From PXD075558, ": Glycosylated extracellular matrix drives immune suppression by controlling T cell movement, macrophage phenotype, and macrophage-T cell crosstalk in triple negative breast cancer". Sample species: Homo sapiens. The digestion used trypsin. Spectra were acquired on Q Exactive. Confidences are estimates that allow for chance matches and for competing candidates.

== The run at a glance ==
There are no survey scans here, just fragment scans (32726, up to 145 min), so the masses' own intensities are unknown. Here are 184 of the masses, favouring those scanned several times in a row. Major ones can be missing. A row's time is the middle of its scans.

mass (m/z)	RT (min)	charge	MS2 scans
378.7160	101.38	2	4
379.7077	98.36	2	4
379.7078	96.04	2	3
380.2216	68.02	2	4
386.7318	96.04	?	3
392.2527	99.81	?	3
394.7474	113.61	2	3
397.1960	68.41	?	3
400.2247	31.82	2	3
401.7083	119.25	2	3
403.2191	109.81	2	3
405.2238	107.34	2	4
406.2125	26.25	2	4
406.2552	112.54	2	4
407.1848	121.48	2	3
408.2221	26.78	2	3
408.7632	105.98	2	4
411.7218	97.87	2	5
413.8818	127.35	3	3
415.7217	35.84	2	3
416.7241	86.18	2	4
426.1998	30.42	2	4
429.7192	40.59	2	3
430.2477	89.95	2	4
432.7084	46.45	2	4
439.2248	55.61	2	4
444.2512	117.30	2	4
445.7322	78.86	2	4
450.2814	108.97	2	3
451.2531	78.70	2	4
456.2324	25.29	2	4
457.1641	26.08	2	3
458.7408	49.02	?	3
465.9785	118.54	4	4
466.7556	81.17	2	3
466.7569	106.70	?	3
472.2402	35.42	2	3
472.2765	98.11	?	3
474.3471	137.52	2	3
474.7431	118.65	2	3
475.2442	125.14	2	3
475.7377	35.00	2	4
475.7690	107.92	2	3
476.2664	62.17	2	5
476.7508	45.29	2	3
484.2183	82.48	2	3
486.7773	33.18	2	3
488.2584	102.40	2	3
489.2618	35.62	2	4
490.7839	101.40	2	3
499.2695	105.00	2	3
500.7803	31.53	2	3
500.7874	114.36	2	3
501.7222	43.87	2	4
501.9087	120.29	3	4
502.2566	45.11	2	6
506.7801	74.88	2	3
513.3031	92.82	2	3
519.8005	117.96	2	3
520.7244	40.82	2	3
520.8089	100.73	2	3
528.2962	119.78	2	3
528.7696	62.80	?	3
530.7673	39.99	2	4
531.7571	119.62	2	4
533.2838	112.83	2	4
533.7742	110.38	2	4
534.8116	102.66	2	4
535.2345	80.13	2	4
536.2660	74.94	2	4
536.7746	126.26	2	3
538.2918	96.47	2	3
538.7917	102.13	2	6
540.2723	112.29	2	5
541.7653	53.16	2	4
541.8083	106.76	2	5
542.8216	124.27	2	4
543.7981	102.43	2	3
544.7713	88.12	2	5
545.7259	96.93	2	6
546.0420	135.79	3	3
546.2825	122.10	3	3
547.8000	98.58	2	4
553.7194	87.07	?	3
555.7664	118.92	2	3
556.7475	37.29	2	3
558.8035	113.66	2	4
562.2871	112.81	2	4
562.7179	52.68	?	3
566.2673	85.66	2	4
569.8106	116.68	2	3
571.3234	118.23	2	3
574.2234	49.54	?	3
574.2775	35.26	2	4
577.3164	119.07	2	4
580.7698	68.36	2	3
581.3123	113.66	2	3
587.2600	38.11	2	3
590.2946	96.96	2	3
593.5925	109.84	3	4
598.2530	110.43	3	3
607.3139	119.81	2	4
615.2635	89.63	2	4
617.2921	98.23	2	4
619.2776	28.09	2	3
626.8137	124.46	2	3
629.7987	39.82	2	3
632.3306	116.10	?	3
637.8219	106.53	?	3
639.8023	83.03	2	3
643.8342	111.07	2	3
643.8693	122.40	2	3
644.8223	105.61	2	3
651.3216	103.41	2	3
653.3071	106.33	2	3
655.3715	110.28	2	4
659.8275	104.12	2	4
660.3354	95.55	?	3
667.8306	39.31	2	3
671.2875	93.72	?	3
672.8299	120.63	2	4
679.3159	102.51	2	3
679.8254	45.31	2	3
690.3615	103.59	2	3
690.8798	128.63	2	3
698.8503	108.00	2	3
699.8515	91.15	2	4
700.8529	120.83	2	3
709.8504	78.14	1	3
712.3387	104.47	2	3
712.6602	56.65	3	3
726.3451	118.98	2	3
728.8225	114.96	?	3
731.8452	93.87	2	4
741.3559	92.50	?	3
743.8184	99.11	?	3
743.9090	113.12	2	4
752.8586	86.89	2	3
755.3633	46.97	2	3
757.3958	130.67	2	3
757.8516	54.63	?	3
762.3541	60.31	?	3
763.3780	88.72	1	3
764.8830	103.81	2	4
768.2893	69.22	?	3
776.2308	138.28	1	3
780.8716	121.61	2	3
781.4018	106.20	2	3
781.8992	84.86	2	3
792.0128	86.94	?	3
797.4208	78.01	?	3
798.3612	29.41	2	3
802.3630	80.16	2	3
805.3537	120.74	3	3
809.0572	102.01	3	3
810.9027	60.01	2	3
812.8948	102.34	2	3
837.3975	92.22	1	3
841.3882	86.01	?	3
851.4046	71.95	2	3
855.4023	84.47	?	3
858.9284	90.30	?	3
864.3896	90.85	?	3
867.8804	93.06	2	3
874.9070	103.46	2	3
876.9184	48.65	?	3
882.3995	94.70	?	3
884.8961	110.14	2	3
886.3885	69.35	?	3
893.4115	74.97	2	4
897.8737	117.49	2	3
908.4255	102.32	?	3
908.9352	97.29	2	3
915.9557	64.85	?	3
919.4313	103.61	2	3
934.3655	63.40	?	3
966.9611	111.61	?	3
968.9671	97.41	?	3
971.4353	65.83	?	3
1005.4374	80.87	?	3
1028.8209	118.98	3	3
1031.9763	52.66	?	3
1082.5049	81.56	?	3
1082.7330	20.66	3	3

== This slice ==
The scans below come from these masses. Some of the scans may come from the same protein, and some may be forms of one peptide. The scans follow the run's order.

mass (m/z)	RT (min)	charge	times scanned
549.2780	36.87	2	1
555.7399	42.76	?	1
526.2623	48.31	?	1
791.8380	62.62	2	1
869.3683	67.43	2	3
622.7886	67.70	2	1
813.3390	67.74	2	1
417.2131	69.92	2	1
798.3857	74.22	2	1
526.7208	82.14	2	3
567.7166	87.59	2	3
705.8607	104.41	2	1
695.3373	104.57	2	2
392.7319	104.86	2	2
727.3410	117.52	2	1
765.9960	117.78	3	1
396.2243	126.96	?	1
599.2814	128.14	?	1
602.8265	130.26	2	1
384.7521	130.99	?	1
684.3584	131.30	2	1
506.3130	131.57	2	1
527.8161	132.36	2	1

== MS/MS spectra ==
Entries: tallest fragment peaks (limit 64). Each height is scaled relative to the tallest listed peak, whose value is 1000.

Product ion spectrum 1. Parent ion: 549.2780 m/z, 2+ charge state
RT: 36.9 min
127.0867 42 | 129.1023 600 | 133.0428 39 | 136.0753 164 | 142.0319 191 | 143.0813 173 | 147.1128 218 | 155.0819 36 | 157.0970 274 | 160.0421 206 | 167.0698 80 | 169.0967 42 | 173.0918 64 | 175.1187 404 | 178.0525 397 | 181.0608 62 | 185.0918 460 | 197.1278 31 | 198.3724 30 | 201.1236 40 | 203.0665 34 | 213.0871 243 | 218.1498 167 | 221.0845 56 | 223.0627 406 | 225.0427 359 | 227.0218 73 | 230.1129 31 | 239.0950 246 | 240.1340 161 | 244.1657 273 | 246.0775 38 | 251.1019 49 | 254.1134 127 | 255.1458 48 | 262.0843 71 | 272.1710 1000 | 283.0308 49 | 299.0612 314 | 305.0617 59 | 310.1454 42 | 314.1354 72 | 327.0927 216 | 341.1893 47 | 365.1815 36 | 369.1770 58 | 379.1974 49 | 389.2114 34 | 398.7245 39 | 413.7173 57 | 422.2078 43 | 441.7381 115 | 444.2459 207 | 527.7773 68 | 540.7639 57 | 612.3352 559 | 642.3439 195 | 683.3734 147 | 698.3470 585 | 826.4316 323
Best hit: SPSPSPTPEAK 99%
Assignments: 129.1023 [y(1)-H2O] | 147.1128 [y(1)] | 157.0970 [a(2)] | 185.0918 [b(2)] | 201.1236 [y(2)-NH3] | 218.1498 [y(2)] | 254.1134 [b(3)-H2O] | 369.1770 [b(4)] | 413.7173 [y(8)²⁺] | 444.2459 [y(4)] | 540.7639 [prec-NH3²⁺] | 642.3439 [y(6)] | 826.4316 [y(8)]

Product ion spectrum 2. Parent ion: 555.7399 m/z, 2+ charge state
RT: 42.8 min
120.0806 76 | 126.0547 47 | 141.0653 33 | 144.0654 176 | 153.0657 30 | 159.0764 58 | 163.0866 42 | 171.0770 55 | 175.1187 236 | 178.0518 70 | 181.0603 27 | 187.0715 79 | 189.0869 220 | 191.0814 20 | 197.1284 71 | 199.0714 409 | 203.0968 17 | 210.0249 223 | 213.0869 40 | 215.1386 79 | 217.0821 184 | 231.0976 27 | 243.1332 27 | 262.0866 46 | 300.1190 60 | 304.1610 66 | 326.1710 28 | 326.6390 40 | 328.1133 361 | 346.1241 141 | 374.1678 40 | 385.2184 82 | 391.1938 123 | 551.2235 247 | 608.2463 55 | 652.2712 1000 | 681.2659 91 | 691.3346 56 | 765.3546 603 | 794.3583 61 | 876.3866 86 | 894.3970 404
Best hit: DTEITC[Carbamidomethyl]SER 99%
Assignments: 175.1187 [y(1)] | 189.0869 [a(2)] | 197.1284 [internal-IT-H2O] | 199.0714 [b(2)-H2O] | 213.0869 [internal-TE-H2O] | 215.1386 [internal-IT] | 217.0821 [b(2)] | 231.0976 [internal-TE] | 243.1332 [internal-EI] | 262.0866 [internal-TC[Carbamidomethyl]] | 304.1610 [y(2)] | 326.6390 [y(5)²⁺] | 328.1133 [b(3)-H2O] | 346.1241 [b(3)] | 374.1678 [y(3)-NH3] | 391.1938 [y(3)] | 551.2235 [y(4)] | 652.2712 [y(5)] | 765.3546 [y(6)] | 876.3866 [y(7)-H2O] | 894.3970 [y(7)]

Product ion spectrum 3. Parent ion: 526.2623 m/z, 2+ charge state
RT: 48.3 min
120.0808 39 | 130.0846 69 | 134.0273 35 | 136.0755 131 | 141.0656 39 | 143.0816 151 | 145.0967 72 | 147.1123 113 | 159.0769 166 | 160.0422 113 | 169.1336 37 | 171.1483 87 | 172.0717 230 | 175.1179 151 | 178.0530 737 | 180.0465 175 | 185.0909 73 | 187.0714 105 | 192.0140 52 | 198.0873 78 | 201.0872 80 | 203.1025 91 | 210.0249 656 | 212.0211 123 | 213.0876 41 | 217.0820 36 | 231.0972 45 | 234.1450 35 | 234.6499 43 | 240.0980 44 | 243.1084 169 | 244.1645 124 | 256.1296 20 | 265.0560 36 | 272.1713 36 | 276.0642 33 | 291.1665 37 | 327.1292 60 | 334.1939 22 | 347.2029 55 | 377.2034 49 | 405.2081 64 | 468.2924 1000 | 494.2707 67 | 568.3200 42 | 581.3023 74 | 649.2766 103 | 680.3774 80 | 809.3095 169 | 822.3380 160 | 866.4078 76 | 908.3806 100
Best hit: GNAEPDPPVR 95%
Assignments: 172.0717 [b(2)] | 175.1179 [y(1)] | 243.1084 [b(3)] | 405.2081 [y(7)²⁺] | 468.2924 [y(4)] | 680.3774 [y(6)]

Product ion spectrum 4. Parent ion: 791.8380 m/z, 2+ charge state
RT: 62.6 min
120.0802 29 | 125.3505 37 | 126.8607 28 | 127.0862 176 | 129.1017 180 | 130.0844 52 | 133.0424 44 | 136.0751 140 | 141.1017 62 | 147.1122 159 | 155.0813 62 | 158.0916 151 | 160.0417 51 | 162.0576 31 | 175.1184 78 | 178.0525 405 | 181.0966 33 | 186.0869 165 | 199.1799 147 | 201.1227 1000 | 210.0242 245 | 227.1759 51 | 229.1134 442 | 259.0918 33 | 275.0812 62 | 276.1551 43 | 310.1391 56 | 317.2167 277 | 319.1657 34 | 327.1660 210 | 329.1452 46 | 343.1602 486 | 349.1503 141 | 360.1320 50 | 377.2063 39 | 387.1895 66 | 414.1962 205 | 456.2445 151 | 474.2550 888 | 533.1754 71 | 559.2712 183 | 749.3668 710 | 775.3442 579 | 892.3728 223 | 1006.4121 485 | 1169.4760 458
Best hit: DINAYNC[Carbamidomethyl]EEPTEK 99%
Assignments: 129.1017 [y(1)-H2O] | 130.0844 [y(1)-NH3] | 133.0424 [immonium C(cam)] | 136.0751 [immonium Y] | 147.1122 [y(1)] | 158.0916 [internal-NA-CO] | 186.0869 [internal-NA] | 201.1227 [a(2)] | 259.0918 [internal-EE] | 275.0812 [internal-NC[Carbamidomethyl]] | 276.1551 [y(2)] | 343.1602 [b(3)] | 349.1503 [internal-NAY] | 377.2063 [y(3)] | 414.1962 [b(4)] | 456.2445 [y(4)-H2O] | 474.2550 [y(4)] | 892.3728 [y(7)] | 1006.4121 [y(8)] | 1169.4760 [y(9)]

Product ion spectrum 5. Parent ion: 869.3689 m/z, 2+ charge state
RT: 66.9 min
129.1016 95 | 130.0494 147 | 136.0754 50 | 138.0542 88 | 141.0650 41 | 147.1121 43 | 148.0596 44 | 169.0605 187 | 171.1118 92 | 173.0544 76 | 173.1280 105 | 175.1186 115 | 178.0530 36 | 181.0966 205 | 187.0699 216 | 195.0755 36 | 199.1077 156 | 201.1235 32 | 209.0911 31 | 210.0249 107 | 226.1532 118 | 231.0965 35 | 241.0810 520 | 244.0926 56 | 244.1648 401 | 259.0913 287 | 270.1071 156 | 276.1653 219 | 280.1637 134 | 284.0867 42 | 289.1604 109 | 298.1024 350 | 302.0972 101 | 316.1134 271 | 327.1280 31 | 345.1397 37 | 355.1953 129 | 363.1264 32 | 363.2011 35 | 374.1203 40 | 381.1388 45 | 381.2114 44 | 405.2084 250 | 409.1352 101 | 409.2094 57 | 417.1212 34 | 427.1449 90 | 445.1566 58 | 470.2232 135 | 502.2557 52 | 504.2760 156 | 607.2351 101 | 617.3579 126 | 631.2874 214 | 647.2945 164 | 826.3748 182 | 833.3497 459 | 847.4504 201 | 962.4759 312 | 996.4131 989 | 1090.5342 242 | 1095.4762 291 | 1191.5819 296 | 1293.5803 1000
Best hit: EGEEPTVYSDEEEPK 99%
Assignments: 129.1016 [y(1)-H2O] | 136.0754 [immonium Y] | 147.1121 [y(1)] | 169.0605 [b(2)-H2O] | 171.1118 [internal-PT-CO] | 173.1280 [internal-TV-CO] | 181.0966 [internal-PT-H2O] | 187.0699 [b(2)] | 199.1077 [internal-PT] | 201.1235 [internal-TV] | 226.1532 [y(2)-H2O] | 231.0965 [internal-EE-CO] | 241.0810 [internal-EE-H2O] | 244.1648 [y(2)] | 259.0913 [internal-EE] | 298.1024 [b(3)-H2O] | 316.1134 [b(3)] | 355.1953 [y(3)-H2O] | 374.1203 [internal-DEE] | 427.1449 [b(4)-H2O] | 445.1566 [b(4)] | 631.2874 [y(5)] | 647.2945 [y(11)²⁺] | 833.3497 [y(7)] | 996.4131 [y(8)] | 1095.4762 [y(9)] | 1293.5803 [y(11)]

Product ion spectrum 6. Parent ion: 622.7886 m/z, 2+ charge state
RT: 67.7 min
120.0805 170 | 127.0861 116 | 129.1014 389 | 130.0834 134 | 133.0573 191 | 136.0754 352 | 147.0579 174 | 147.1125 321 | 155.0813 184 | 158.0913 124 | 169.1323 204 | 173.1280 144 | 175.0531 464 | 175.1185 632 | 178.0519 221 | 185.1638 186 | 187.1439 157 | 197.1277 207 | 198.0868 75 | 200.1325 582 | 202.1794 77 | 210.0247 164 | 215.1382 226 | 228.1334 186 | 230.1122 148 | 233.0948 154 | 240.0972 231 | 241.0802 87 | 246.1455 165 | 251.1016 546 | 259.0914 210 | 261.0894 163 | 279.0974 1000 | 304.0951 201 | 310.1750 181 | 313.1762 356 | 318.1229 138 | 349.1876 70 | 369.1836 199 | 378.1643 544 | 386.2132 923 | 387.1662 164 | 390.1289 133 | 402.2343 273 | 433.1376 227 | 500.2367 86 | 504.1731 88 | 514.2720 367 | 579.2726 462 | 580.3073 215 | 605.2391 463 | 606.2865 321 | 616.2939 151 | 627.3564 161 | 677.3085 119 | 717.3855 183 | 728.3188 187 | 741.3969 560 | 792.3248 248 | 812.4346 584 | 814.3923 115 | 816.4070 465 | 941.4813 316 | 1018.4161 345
Best hit: [Carbamyl]-MEEANIQPNR 90%
Assignments: 147.0579 [a(1)] | 158.0913 [y(1)-NH3] | 175.0531 [b(1)] | 175.1185 [y(1)] | 304.0951 [b(2)] | 369.1836 [y(3)-NH3] | 386.2132 [y(3)] | 433.1376 [b(3)] | 504.1731 [b(4)] | 514.2720 [y(4)] | 627.3564 [y(5)] | 741.3969 [y(6)] | 812.4346 [y(7)] | 941.4813 [y(8)]

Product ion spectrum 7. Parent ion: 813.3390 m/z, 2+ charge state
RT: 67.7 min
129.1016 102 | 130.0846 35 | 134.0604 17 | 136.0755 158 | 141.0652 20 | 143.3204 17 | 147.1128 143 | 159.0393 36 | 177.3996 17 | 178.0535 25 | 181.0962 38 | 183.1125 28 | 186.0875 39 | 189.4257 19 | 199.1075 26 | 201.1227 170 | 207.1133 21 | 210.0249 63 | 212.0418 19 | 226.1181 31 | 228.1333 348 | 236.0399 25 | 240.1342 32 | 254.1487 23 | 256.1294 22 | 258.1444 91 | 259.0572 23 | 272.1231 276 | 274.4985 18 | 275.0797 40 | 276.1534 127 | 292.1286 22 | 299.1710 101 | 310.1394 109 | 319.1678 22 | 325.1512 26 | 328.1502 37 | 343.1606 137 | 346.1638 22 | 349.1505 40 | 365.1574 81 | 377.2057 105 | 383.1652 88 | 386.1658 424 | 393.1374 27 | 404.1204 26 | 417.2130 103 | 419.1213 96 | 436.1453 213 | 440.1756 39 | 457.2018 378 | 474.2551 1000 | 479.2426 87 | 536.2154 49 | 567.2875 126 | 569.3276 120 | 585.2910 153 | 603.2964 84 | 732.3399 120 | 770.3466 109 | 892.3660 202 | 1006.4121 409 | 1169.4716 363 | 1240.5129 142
Relative to scan 4, the neutral mass is about 43.00 Da heavier. Recurring here: that scan's y(1), y(2), y(3), y(4), y(7), y(8) and y(9). Shifted by that mass: that scan's b(3) to 386.1658, b(4) to 457.2018.
Best hit: [Carbamyl]-DINAYNC[Carbamidomethyl]EEPTEK 90%
Assignments: 129.1016 [y(1)-H2O] | 130.0846 [y(1)-NH3] | 136.0755 [immonium Y] | 147.1128 [y(1)] | 159.0393 [b(1)] | 181.0962 [internal-PT-H2O] | 186.0875 [internal-NA] | 199.1075 [internal-PT] | 228.1333 [internal-IN] | 258.1444 [y(2)-H2O] | 272.1231 [b(2)] | 275.0797 [internal-NC[Carbamidomethyl]] | 276.1534 [y(2)] | 299.1710 [internal-INA] | 310.1394 [internal-EPT-H2O] | 328.1502 [internal-EPT] | 349.1505 [internal-NAY] | 377.2057 [y(3)] | 386.1658 [b(3)] | 404.1204 [internal-NC[Carbamidomethyl]E] | 419.1213 [internal-C[Carbamidomethyl]EE] | 440.1756 [b(4)-NH3] | 457.2018 [b(4)] | 474.2551 [y(4)] | 585.2910 [y(5)-H2O] | 603.2964 [y(5)] | 732.3399 [y(6)] | 892.3660 [y(7)] | 1006.4121 [y(8)] | 1169.4716 [y(9)] | 1240.5129 [y(10)]

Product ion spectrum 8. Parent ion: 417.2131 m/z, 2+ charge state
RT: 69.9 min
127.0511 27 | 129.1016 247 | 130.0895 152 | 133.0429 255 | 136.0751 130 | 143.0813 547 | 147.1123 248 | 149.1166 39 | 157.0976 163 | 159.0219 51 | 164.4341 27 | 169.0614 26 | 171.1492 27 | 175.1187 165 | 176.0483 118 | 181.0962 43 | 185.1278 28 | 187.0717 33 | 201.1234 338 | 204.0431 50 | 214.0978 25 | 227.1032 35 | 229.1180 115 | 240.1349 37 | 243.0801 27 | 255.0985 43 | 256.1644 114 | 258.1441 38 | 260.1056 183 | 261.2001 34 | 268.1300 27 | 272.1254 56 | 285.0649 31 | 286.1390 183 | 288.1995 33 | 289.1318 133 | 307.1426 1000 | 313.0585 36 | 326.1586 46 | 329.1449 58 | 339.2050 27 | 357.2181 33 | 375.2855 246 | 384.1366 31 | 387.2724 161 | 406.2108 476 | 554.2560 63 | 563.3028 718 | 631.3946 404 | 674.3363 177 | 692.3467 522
Best hit: [Carbamyl]-VEGVVC[Carbamidomethyl]K 85%
Assignments: 129.1016 [y(1)-H2O] | 133.0429 [immonium C(cam)] | 143.0813 [b(1)] | 147.1123 [y(1)] | 256.1644 [internal-GVV] | 268.1300 [internal-EGV-H2O] | 272.1254 [b(2)] | 286.1390 [internal-EGV] | 289.1318 [y(2)-H2O] | 307.1426 [y(2)] | 329.1449 [b(3)] | 406.2108 [y(3)]

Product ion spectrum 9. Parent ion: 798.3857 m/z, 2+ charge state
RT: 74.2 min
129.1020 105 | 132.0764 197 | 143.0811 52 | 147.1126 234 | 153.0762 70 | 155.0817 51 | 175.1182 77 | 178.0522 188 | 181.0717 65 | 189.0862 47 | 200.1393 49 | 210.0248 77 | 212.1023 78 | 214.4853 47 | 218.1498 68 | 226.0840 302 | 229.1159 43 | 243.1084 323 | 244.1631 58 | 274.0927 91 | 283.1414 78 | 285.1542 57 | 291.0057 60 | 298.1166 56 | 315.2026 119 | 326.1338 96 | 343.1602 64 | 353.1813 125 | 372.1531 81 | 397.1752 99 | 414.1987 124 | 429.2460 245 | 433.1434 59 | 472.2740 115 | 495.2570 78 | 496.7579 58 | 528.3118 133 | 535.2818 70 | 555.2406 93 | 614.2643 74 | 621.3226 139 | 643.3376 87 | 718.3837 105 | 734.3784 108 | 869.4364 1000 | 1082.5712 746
Best hit: NQNQELPEDVNPAK 99%
Assignments: 129.1020 [y(1)-H2O] | 147.1126 [y(1)] | 200.1393 [y(2)-H2O] | 212.1023 [internal-NP] | 218.1498 [y(2)] | 226.0840 [b(2)-NH3] | 243.1084 [b(2)] | 283.1414 [internal-NPA] | 315.2026 [y(3)] | 372.1531 [internal-NQE] | 429.2460 [y(4)] | 528.3118 [y(5)] | 555.2406 [internal-PEDVN] | 643.3376 [y(6)] | 869.4364 [y(8)]

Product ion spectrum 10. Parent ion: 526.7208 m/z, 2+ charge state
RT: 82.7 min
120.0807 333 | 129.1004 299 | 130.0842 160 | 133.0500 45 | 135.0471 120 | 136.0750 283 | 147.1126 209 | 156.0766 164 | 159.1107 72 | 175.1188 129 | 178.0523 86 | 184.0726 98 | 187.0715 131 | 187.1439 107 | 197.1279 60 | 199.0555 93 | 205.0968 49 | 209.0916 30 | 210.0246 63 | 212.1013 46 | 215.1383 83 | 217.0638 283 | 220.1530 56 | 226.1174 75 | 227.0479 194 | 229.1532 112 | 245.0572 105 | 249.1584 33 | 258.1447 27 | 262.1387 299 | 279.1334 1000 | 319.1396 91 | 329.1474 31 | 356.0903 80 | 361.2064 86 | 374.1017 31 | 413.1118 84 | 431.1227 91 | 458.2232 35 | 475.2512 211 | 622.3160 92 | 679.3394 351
Best hit: C[Pyro-carbamidomethyl]TEGFNVDK 75%
Assignments: 120.0807 [immonium F] | 129.1004 [y(1)-H2O] | 130.0842 [y(1)-NH3] | 147.1126 [y(1)] | 187.0715 [internal-EG] | 205.0968 [internal-GF] | 217.0638 [a(2)] | 227.0479 [b(2)-H2O] | 245.0572 [b(2)] | 262.1387 [y(2)] | 319.1396 [internal-GFN] | 329.1474 [internal-NVD] | 356.0903 [b(3)-H2O] | 361.2064 [y(3)] | 374.1017 [b(3)] | 413.1118 [b(4)-H2O] | 431.1227 [b(4)] | 458.2232 [y(4)-NH3] | 475.2512 [y(4)] | 622.3160 [y(5)] | 679.3394 [y(6)]

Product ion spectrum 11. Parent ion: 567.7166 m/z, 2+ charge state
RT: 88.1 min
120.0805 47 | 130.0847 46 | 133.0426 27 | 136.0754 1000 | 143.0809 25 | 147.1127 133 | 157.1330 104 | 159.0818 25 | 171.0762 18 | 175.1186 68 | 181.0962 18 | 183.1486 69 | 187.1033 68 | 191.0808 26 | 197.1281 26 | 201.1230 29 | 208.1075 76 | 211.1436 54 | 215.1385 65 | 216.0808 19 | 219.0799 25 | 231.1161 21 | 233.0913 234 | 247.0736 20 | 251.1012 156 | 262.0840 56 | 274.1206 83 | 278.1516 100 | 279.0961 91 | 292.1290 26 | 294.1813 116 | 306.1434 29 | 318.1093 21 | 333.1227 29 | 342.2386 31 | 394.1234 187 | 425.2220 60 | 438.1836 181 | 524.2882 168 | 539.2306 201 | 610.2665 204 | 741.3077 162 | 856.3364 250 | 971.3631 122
Best hit: YDDMATC[Carbamidomethyl]MK 99%
Assignments: 130.0847 [y(1)-NH3] | 133.0426 [immonium C(cam)] | 136.0754 [immonium Y] | 147.1127 [y(1)] | 219.0799 [internal-DM-CO] | 247.0736 [internal-DM] | 251.1012 [a(2)] | 262.0840 [internal-TC[Carbamidomethyl]] | 278.1516 [y(2)] | 279.0961 [b(2)] | 318.1093 [internal-DMA] | 333.1227 [internal-ATC[Carbamidomethyl]] | 394.1234 [b(3)] | 438.1836 [y(3)] | 539.2306 [y(4)] | 610.2665 [y(5)] | 741.3077 [y(6)] | 856.3364 [y(7)] | 971.3631 [y(8)]

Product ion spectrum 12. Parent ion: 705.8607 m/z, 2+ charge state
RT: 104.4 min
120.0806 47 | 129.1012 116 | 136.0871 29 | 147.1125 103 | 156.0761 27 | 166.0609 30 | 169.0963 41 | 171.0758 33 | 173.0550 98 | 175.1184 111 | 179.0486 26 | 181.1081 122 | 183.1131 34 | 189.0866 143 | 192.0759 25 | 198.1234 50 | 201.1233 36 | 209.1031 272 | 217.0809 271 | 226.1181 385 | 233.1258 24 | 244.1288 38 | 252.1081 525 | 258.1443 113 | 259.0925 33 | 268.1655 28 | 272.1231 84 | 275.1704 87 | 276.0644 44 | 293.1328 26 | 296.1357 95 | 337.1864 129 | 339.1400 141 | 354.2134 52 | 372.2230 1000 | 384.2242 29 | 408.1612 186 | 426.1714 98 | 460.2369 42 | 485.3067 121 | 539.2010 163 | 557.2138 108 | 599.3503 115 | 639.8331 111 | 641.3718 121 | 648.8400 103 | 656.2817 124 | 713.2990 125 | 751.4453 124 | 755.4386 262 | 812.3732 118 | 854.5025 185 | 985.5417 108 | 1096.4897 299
Best hit: [Carbamyl]-AHSSMVGVNLPQK 90%
Assignments: 129.1012 [y(1)-H2O] | 147.1125 [y(1)] | 198.1234 [internal-PQ-CO] | 226.1181 [internal-PQ] | 252.1081 [b(2)] | 258.1443 [y(2)-NH3] | 275.1704 [y(2)] | 339.1400 [b(3)] | 354.2134 [y(3)-H2O] | 372.2230 [y(3)] | 384.2242 [internal-GVNL] | 408.1612 [b(4)-H2O] | 426.1714 [b(4)] | 485.3067 [y(4)] | 539.2010 [b(5)-H2O] | 557.2138 [b(5)] | 599.3503 [y(5)] | 639.8331 [y(12)-H2O²⁺] | 648.8400 [y(12)²⁺] | 656.2817 [b(6)] | 713.2990 [b(7)] | 755.4386 [y(7)] | 812.3732 [b(8)] | 854.5025 [y(8)] | 985.5417 [y(9)]

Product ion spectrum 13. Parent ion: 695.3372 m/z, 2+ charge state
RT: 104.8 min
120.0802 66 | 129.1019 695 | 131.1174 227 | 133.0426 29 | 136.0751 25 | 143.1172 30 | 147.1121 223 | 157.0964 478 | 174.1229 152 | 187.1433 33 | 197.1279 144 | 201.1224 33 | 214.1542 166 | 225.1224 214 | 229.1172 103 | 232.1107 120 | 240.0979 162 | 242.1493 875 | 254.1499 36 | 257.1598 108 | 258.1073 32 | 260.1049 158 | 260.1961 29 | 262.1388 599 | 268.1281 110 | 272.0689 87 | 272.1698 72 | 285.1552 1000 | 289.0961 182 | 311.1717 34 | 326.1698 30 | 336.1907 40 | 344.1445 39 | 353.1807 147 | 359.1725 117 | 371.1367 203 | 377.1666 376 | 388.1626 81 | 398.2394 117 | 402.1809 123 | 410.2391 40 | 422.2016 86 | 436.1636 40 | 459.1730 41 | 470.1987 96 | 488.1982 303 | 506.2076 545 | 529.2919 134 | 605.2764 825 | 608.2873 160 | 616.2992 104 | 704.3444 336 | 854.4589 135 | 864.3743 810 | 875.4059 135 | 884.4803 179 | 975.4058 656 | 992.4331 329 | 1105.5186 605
Best hit: [Carbamyl]-LQIQC[Carbamidomethyl]VVEDDK 85%
Assignments: 129.1019 [a(1)] | 133.0426 [immonium C(cam)] | 147.1121 [y(1)] | 157.0964 [b(1)] | 201.1224 [internal-VE-CO] | 214.1542 [internal-QI-CO] | 229.1172 [internal-VE] | 232.1107 [internal-C[Carbamidomethyl]V-CO] | 242.1493 [internal-QI] | 257.1598 [a(2)] | 260.1049 [internal-C[Carbamidomethyl]V] | 262.1388 [y(2)] | 268.1281 [b(2)-NH3] | 285.1552 [b(2)] | 289.0961 [internal-QC[Carbamidomethyl]] | 344.1445 [internal-VED] | 359.1725 [internal-C[Carbamidomethyl]VV] | 377.1666 [y(3)] | 388.1626 [internal-QC[Carbamidomethyl]V] | 398.2394 [b(3)] | 402.1809 [internal-IQC[Carbamidomethyl]] | 459.1730 [internal-VEDD] | 488.1982 [y(4)-H2O] | 506.2076 [y(4)] | 605.2764 [y(5)] | 608.2873 [y(10)-H2O²⁺] | 704.3444 [y(6)] | 864.3743 [y(7)] | 975.4058 [y(8)-NH3] | 992.4331 [y(8)] | 1105.5186 [y(9)]

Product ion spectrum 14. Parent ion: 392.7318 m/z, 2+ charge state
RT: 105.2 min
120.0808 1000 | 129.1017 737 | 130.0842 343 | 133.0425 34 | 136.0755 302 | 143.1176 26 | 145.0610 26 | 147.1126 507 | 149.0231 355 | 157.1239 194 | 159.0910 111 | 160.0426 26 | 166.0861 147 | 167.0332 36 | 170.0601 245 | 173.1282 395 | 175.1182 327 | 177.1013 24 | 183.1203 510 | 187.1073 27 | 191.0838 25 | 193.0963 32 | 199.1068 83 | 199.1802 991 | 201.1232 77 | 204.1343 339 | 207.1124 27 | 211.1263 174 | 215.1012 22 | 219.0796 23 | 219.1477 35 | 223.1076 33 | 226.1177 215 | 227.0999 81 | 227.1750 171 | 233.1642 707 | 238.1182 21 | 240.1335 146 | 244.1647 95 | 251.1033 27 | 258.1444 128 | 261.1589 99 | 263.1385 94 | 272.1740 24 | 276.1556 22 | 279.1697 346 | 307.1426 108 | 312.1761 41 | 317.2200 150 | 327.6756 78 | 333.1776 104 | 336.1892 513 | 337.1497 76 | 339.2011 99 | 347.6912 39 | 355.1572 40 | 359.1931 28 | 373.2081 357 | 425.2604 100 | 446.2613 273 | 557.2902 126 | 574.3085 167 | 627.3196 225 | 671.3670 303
Best hit: LPQLGEK 99%
Assignments: 129.1017 [y(1)-H2O] | 130.0842 [y(1)-NH3] | 147.1126 [y(1)] | 258.1444 [y(2)-H2O] | 276.1556 [y(2)] | 327.6756 [y(6)-NH3²⁺] | 333.1776 [y(3)] | 336.1892 [y(6)²⁺] | 339.2011 [b(3)] | 446.2613 [y(4)] | 557.2902 [y(5)-NH3] | 574.3085 [y(5)] | 671.3670 [y(6)]

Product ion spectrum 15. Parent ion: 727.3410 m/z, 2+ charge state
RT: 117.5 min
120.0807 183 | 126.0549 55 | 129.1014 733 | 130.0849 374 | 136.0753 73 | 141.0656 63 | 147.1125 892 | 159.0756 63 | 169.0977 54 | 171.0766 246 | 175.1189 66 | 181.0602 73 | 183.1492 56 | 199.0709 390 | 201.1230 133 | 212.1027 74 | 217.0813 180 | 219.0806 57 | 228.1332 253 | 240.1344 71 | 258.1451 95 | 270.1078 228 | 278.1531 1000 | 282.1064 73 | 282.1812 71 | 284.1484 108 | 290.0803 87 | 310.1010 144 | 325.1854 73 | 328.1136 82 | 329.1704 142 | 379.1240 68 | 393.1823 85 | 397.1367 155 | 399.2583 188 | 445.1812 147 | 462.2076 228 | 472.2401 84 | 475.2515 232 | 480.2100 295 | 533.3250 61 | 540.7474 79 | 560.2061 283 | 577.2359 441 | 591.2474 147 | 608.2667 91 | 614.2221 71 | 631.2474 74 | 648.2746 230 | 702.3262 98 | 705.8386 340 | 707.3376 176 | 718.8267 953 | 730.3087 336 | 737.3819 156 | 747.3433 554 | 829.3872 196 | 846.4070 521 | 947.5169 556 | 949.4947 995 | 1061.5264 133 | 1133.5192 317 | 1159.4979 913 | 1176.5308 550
Best hit: [Carbamyl]-RFDDAVVQSDMK 85%
Assignments: 120.0807 [immonium F] | 129.1014 [y(1)-H2O] | 130.0849 [y(1)-NH3] | 147.1125 [y(1)] | 228.1332 [internal-VQ] | 278.1531 [y(2)] | 329.1704 [b(2)-H2O] | 393.1823 [y(3)] | 445.1812 [b(3)-NH3] | 462.2076 [b(3)] | 480.2100 [y(4)] | 560.2061 [b(4)-NH3] | 577.2359 [b(4)] | 591.2474 [y(5)-NH3] | 608.2667 [y(5)] | 631.2474 [b(5)-NH3] | 648.2746 [b(5)] | 707.3376 [y(6)] | 718.8267 [prec-NH3²⁺] | 730.3087 [b(6)-NH3] | 747.3433 [b(6)] | 829.3872 [b(7)-NH3] | 846.4070 [b(7)] | 1159.4979 [b(10)-NH3] | 1176.5308 [b(10)]

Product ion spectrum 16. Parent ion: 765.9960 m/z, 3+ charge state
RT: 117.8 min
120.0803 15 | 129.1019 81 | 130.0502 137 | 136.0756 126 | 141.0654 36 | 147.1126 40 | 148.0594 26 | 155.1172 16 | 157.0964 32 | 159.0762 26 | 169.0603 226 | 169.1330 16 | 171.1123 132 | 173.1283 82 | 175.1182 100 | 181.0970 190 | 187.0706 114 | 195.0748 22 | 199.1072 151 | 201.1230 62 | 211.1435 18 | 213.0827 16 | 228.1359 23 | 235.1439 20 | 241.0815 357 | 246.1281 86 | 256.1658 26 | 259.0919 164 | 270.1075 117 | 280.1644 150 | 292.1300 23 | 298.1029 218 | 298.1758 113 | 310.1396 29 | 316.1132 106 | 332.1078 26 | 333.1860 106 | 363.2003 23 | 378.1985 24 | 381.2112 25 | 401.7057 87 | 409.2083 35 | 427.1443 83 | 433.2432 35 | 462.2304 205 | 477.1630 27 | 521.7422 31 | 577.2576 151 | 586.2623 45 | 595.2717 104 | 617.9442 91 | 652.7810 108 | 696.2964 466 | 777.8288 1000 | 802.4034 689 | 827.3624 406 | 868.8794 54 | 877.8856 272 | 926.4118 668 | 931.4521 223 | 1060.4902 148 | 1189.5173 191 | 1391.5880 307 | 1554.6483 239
Relative to scan 5, the neutral mass is about 558.24 Da heavier. Recurring here: scan 5's b(2) and b(3). Moved by the same mass, divided by the ion's charge: scan 5's y(2) to 802.4034 (y(7) here), y(7) to 1391.5880 (y(12) here), y(8) to 1554.6483 (y(13) here), y(11)²⁺ to 926.4118 (y(16)²⁺ here).
Best hit: EGEEPTVYSDEEEPKDESAR 99%
Assignments: 136.0756 [immonium Y] | 159.0762 [a(2)] | 169.0603 [b(2)-H2O] | 171.1123 [internal-PT-CO] | 173.1283 [internal-TV-CO] | 175.1182 [y(1)] | 181.0970 [internal-PT-H2O] | 187.0706 [b(2)] | 199.1072 [internal-PT] | 201.1230 [internal-TV] | 241.0815 [internal-EE-H2O] | 259.0919 [internal-EE] | 280.1644 [internal-PTV-H2O] | 298.1029 [b(3)-H2O] | 298.1758 [internal-PTV] | 316.1132 [b(3)] | 332.1078 [internal-SDE] | 333.1860 [y(3)] | 401.7057 [y(7)²⁺] | 427.1443 [b(4)-H2O] | 462.2304 [y(4)] | 521.7422 [y(9)-H2O²⁺] | 577.2576 [y(5)] | 586.2623 [y(10)-H2O²⁺] | 595.2717 [y(10)²⁺] | 652.7810 [y(11)²⁺] | 696.2964 [y(12)²⁺] | 777.8288 [y(13)²⁺] | 802.4034 [y(7)] | 827.3624 [y(14)²⁺] | 868.8794 [y(15)-H2O²⁺] | 877.8856 [y(15)²⁺] | 926.4118 [y(16)²⁺] | 931.4521 [y(8)] | 1060.4902 [y(9)] | 1391.5880 [y(12)] | 1554.6483 [y(13)]

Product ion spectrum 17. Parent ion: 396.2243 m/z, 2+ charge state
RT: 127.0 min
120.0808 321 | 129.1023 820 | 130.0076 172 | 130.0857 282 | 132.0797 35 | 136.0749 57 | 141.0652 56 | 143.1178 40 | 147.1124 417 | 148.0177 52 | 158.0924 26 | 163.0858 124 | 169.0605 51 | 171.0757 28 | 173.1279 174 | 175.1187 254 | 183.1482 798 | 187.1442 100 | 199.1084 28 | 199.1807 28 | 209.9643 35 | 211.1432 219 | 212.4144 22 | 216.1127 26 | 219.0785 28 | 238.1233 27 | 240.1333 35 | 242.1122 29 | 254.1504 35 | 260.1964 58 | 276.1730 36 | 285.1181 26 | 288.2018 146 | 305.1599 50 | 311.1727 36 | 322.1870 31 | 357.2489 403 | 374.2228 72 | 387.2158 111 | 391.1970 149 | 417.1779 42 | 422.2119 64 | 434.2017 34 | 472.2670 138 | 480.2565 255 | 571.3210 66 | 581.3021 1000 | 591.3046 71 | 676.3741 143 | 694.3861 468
Best hit: PLTSAFR 98%
Assignments: 120.0808 [immonium F] | 158.0924 [y(1)-NH3] | 175.1187 [y(1)] | 183.1482 [a(2)] | 211.1432 [b(2)] | 305.1599 [y(2)-NH3] | 322.1870 [y(2)] | 387.2158 [prec-H2O²⁺] | 480.2565 [y(4)] | 581.3021 [y(5)] | 676.3741 [y(6)-H2O] | 694.3861 [y(6)]

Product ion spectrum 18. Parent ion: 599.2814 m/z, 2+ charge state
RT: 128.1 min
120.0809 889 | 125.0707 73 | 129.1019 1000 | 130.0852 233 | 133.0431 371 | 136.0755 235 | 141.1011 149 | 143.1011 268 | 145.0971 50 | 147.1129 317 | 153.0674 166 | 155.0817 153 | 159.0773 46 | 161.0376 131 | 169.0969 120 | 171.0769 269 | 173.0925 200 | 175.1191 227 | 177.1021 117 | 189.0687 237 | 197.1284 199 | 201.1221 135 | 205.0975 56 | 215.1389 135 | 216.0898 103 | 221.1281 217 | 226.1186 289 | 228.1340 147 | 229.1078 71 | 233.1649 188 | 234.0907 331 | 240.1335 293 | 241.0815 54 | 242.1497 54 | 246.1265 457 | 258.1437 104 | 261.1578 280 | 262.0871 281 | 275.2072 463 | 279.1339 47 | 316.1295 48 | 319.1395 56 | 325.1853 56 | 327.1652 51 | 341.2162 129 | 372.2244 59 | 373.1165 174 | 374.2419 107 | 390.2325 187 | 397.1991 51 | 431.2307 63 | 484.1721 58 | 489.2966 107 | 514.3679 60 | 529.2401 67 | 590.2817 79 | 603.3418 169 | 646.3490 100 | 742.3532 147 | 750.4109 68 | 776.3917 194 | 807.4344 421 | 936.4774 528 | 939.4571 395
Best hit: C[Carbamidomethyl]TEGFNVDKK 99%
Assignments: 120.0809 [immonium F] | 129.1019 [y(1)-H2O] | 130.0852 [y(1)-NH3] | 133.0431 [a(1)] | 147.1129 [y(1)] | 234.0907 [a(2)] | 262.0871 [b(2)] | 275.2072 [y(2)] | 319.1395 [internal-GFN] | 372.2244 [y(3)-H2O] | 373.1165 [b(3)-H2O] | 390.2325 [y(3)] | 489.2966 [y(4)] | 590.2817 [prec-H2O²⁺] | 603.3418 [y(5)] | 750.4109 [y(6)] | 807.4344 [y(7)] | 936.4774 [y(8)]

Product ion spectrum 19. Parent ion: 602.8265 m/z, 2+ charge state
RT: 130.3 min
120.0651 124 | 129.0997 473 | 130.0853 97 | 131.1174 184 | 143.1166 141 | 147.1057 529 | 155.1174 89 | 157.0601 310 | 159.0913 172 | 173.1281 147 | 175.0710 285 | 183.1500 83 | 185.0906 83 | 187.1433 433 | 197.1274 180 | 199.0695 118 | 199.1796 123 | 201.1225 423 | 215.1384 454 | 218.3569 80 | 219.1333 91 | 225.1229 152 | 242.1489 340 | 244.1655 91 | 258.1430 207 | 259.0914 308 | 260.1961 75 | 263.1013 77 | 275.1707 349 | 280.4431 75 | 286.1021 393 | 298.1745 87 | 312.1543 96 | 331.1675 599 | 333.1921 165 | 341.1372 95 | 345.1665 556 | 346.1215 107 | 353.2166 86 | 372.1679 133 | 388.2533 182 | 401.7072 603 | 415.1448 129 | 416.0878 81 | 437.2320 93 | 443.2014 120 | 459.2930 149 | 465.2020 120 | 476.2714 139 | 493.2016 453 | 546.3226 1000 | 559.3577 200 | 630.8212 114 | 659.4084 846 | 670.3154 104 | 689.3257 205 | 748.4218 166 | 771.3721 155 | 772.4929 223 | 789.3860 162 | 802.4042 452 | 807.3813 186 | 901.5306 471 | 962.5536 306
Best hit: SSEELLSALQK 99%
Assignments: 130.0853 [y(1)-NH3] | 157.0601 [b(2)-H2O] | 175.0710 [b(2)] | 258.1430 [y(2)-NH3] | 275.1707 [y(2)] | 286.1021 [b(3)-H2O] | 346.1215 [internal-SEE] | 388.2533 [y(3)] | 415.1448 [b(4)-H2O] | 459.2930 [y(4)] | 546.3226 [y(5)] | 659.4084 [y(6)] | 772.4929 [y(7)] | 901.5306 [y(8)]

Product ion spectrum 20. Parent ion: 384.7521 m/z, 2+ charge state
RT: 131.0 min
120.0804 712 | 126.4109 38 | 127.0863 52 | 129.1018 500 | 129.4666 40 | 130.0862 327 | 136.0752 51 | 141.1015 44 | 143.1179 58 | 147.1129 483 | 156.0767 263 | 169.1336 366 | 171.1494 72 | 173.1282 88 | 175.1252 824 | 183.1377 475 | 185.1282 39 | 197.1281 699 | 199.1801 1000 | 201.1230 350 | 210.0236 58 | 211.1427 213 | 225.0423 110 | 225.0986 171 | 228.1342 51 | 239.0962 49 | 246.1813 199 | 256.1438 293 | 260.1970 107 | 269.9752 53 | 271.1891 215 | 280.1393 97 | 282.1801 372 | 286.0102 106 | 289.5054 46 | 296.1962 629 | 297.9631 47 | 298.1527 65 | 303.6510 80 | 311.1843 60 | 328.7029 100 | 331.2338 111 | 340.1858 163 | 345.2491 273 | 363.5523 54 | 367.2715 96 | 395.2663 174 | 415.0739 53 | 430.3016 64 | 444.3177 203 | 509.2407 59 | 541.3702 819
Best hit: INPLALK 98%
Assignments: 129.1018 [y(1)-H2O] | 130.0862 [y(1)-NH3] | 147.1129 [y(1)] | 228.1342 [b(2)] | 260.1970 [y(2)] | 271.1891 [y(5)²⁺] | 331.2338 [y(3)] | 444.3177 [y(4)] | 541.3702 [y(5)]

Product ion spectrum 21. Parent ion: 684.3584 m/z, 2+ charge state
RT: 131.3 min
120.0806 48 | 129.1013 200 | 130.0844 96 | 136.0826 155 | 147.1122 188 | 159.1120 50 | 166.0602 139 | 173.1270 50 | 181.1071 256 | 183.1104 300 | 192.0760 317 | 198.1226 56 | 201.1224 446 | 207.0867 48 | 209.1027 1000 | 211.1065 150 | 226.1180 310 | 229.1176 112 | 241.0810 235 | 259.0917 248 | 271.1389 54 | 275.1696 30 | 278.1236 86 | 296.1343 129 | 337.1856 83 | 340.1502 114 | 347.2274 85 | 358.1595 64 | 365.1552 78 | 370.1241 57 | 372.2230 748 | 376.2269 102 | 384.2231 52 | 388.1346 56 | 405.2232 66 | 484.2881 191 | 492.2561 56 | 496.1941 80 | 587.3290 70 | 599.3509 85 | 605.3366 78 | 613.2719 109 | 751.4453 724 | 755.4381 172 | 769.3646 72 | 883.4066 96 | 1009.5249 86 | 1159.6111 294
Relative to scan 12, the neutral mass is about 43.00 Da lighter. The peaks in common include scan 12's y(1), y(2), y(3), y(5) and y(7). Shifted by that mass: that scan's b(2) to 209.1027, b(3) to 296.1343, b(6) to 613.2719, b(8) to 769.3646.
Best hit: AHSSMVGVNLPQK 99%
Assignments: 129.1013 [y(1)-H2O] | 130.0844 [y(1)-NH3] | 147.1122 [y(1)] | 181.1071 [a(2)] | 198.1226 [internal-PQ-CO] | 209.1027 [b(2)] | 226.1180 [internal-PQ] | 271.1389 [internal-GVN] | 275.1696 [y(2)] | 278.1236 [b(3)-H2O] | 296.1343 [b(3)] | 365.1552 [b(4)-H2O] | 372.2230 [y(3)] | 384.2231 [internal-GVNL] | 496.1941 [b(5)-H2O] | 599.3509 [y(5)] | 613.2719 [b(6)] | 755.4381 [y(7)] | 769.3646 [b(8)] | 883.4066 [b(9)] | 1159.6111 [y(11)]

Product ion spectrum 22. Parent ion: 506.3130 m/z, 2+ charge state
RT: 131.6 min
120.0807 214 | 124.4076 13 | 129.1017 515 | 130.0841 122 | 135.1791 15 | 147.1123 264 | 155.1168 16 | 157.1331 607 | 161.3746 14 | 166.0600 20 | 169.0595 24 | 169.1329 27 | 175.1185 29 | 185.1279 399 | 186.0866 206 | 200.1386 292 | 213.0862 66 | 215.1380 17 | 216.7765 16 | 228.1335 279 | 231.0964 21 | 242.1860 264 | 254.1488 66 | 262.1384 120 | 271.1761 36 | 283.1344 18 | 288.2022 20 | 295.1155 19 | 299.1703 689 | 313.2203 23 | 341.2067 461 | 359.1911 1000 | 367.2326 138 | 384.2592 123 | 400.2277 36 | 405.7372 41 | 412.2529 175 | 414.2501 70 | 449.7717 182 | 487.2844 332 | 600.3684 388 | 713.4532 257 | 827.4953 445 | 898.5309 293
Best hit: IANLLKPDK 99%
Assignments: 129.1017 [y(1)-H2O] | 130.0841 [y(1)-NH3] | 147.1123 [y(1)] | 157.1331 [a(2)] | 185.1279 [b(2)] | 186.0866 [internal-AN] | 200.1386 [internal-NL-CO] | 213.0862 [internal-PD] | 228.1335 [internal-NL] | 242.1860 [internal-LK] | 262.1384 [y(2)] | 271.1761 [a(3)] | 299.1703 [b(3)] | 359.1911 [y(3)] | 367.2326 [b(7)-NH3²⁺] | 384.2592 [a(4)] | 405.7372 [y(7)-NH3²⁺] | 412.2529 [b(4)] | 414.2501 [y(7)²⁺] | 449.7717 [y(8)²⁺] | 487.2844 [y(4)] | 600.3684 [y(5)] | 713.4532 [y(6)] | 827.4953 [y(7)] | 898.5309 [y(8)]

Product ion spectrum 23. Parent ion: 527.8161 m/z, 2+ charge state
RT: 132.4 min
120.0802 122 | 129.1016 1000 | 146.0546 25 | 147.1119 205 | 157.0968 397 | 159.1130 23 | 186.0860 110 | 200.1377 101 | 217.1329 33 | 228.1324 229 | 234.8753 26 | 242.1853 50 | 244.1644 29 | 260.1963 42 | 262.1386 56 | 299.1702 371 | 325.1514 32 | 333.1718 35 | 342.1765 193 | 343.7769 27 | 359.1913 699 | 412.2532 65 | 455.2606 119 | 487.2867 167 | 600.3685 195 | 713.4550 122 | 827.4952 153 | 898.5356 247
Compared with scan 22, the neutral mass is about 43.01 Da heavier. Shared peaks include scan 22's y(1), y(2), y(3), y(4), y(5), y(6), y(7) and y(8). Moved by the same mass: scan 22's b(2) to 228.1324, b(3) to 342.1765, b(4) to 455.2606.
Best hit: [Carbamyl]-IANLLKPDK 90%
Assignments: 129.1016 [a(1)] | 147.1119 [y(1)] | 157.0968 [b(1)] | 186.0860 [internal-AN] | 200.1377 [a(2)] | 228.1324 [b(2)] | 242.1853 [internal-LK] | 262.1386 [y(2)] | 299.1702 [internal-ANL] | 325.1514 [b(3)-NH3] | 342.1765 [b(3)] | 359.1913 [y(3)] | 412.2532 [internal-ANLL] | 455.2606 [b(4)] | 487.2867 [y(4)] | 600.3685 [y(5)] | 713.4550 [y(6)] | 827.4952 [y(7)] | 898.5356 [y(8)]

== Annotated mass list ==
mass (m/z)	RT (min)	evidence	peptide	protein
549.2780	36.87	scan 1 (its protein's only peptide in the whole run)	SPSPSPTPEAK	SMARCC2 (rests on one peptide)
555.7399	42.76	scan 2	DTEITC[Carbamidomethyl]SER	EPCAM
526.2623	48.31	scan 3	GNAEPDPPVR	AVIL
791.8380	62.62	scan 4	DINAYNC[Carbamidomethyl]EEPTEK	PRDX6
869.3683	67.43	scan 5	EGEEPTVYSDEEEPK	PGRMC1
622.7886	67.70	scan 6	[Carbamyl]-MEEANIQPNR	LRPPRC
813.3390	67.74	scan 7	[Carbamyl]-DINAYNC[Carbamidomethyl]EEPTEK	PRDX6
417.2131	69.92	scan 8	[Carbamyl]-VEGVVC[Carbamidomethyl]K	RBP1
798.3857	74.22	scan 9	NQNQELPEDVNPAK	AVIL
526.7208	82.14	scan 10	C[Pyro-carbamidomethyl]TEGFNVDK (uncertain)	VTN, if the peptide is right
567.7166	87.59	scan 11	YDDMATC[Carbamidomethyl]MK	YWHAQ
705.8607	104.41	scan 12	[Carbamyl]-AHSSMVGVNLPQK	PGK1
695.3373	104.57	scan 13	[Carbamyl]-LQIQC[Carbamidomethyl]VVEDDK	EEF1D (or a close relative)
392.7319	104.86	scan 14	LPQLGEK	CCAR2
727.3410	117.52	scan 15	[Carbamyl]-RFDDAVVQSDMK	HSPA8
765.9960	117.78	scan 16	EGEEPTVYSDEEEPKDESAR	PGRMC1
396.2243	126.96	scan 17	PLTSAFR	AVIL
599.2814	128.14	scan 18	C[Carbamidomethyl]TEGFNVDKK	VTN
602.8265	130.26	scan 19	SSEELLSALQK	MYO6
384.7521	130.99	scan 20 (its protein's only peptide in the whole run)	INPLALK	APOB (rests on one peptide)
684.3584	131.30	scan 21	AHSSMVGVNLPQK	PGK1
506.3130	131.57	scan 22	IANLLKPDK	RBP1
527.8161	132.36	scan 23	[Carbamyl]-IANLLKPDK	RBP1

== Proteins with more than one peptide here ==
- Scans 3, 9 and 17: 3 peptides of Advillin (AVIL, O75366). These scans cover residues 2-8, 504-513 and 767-780 of its 819 residues.
- Scans 5 and 16: 2 peptides of Membrane-associated progesterone receptor component 1 (PGRMC1, O00264). These scans cover residues 173-192 of its 195 residues.
- Scans 8, 22 and 23: 2 peptides of Retinol-binding protein 1 (RBP1, P09455). These scans cover residues 33-41 and 122-128 of its 135 residues.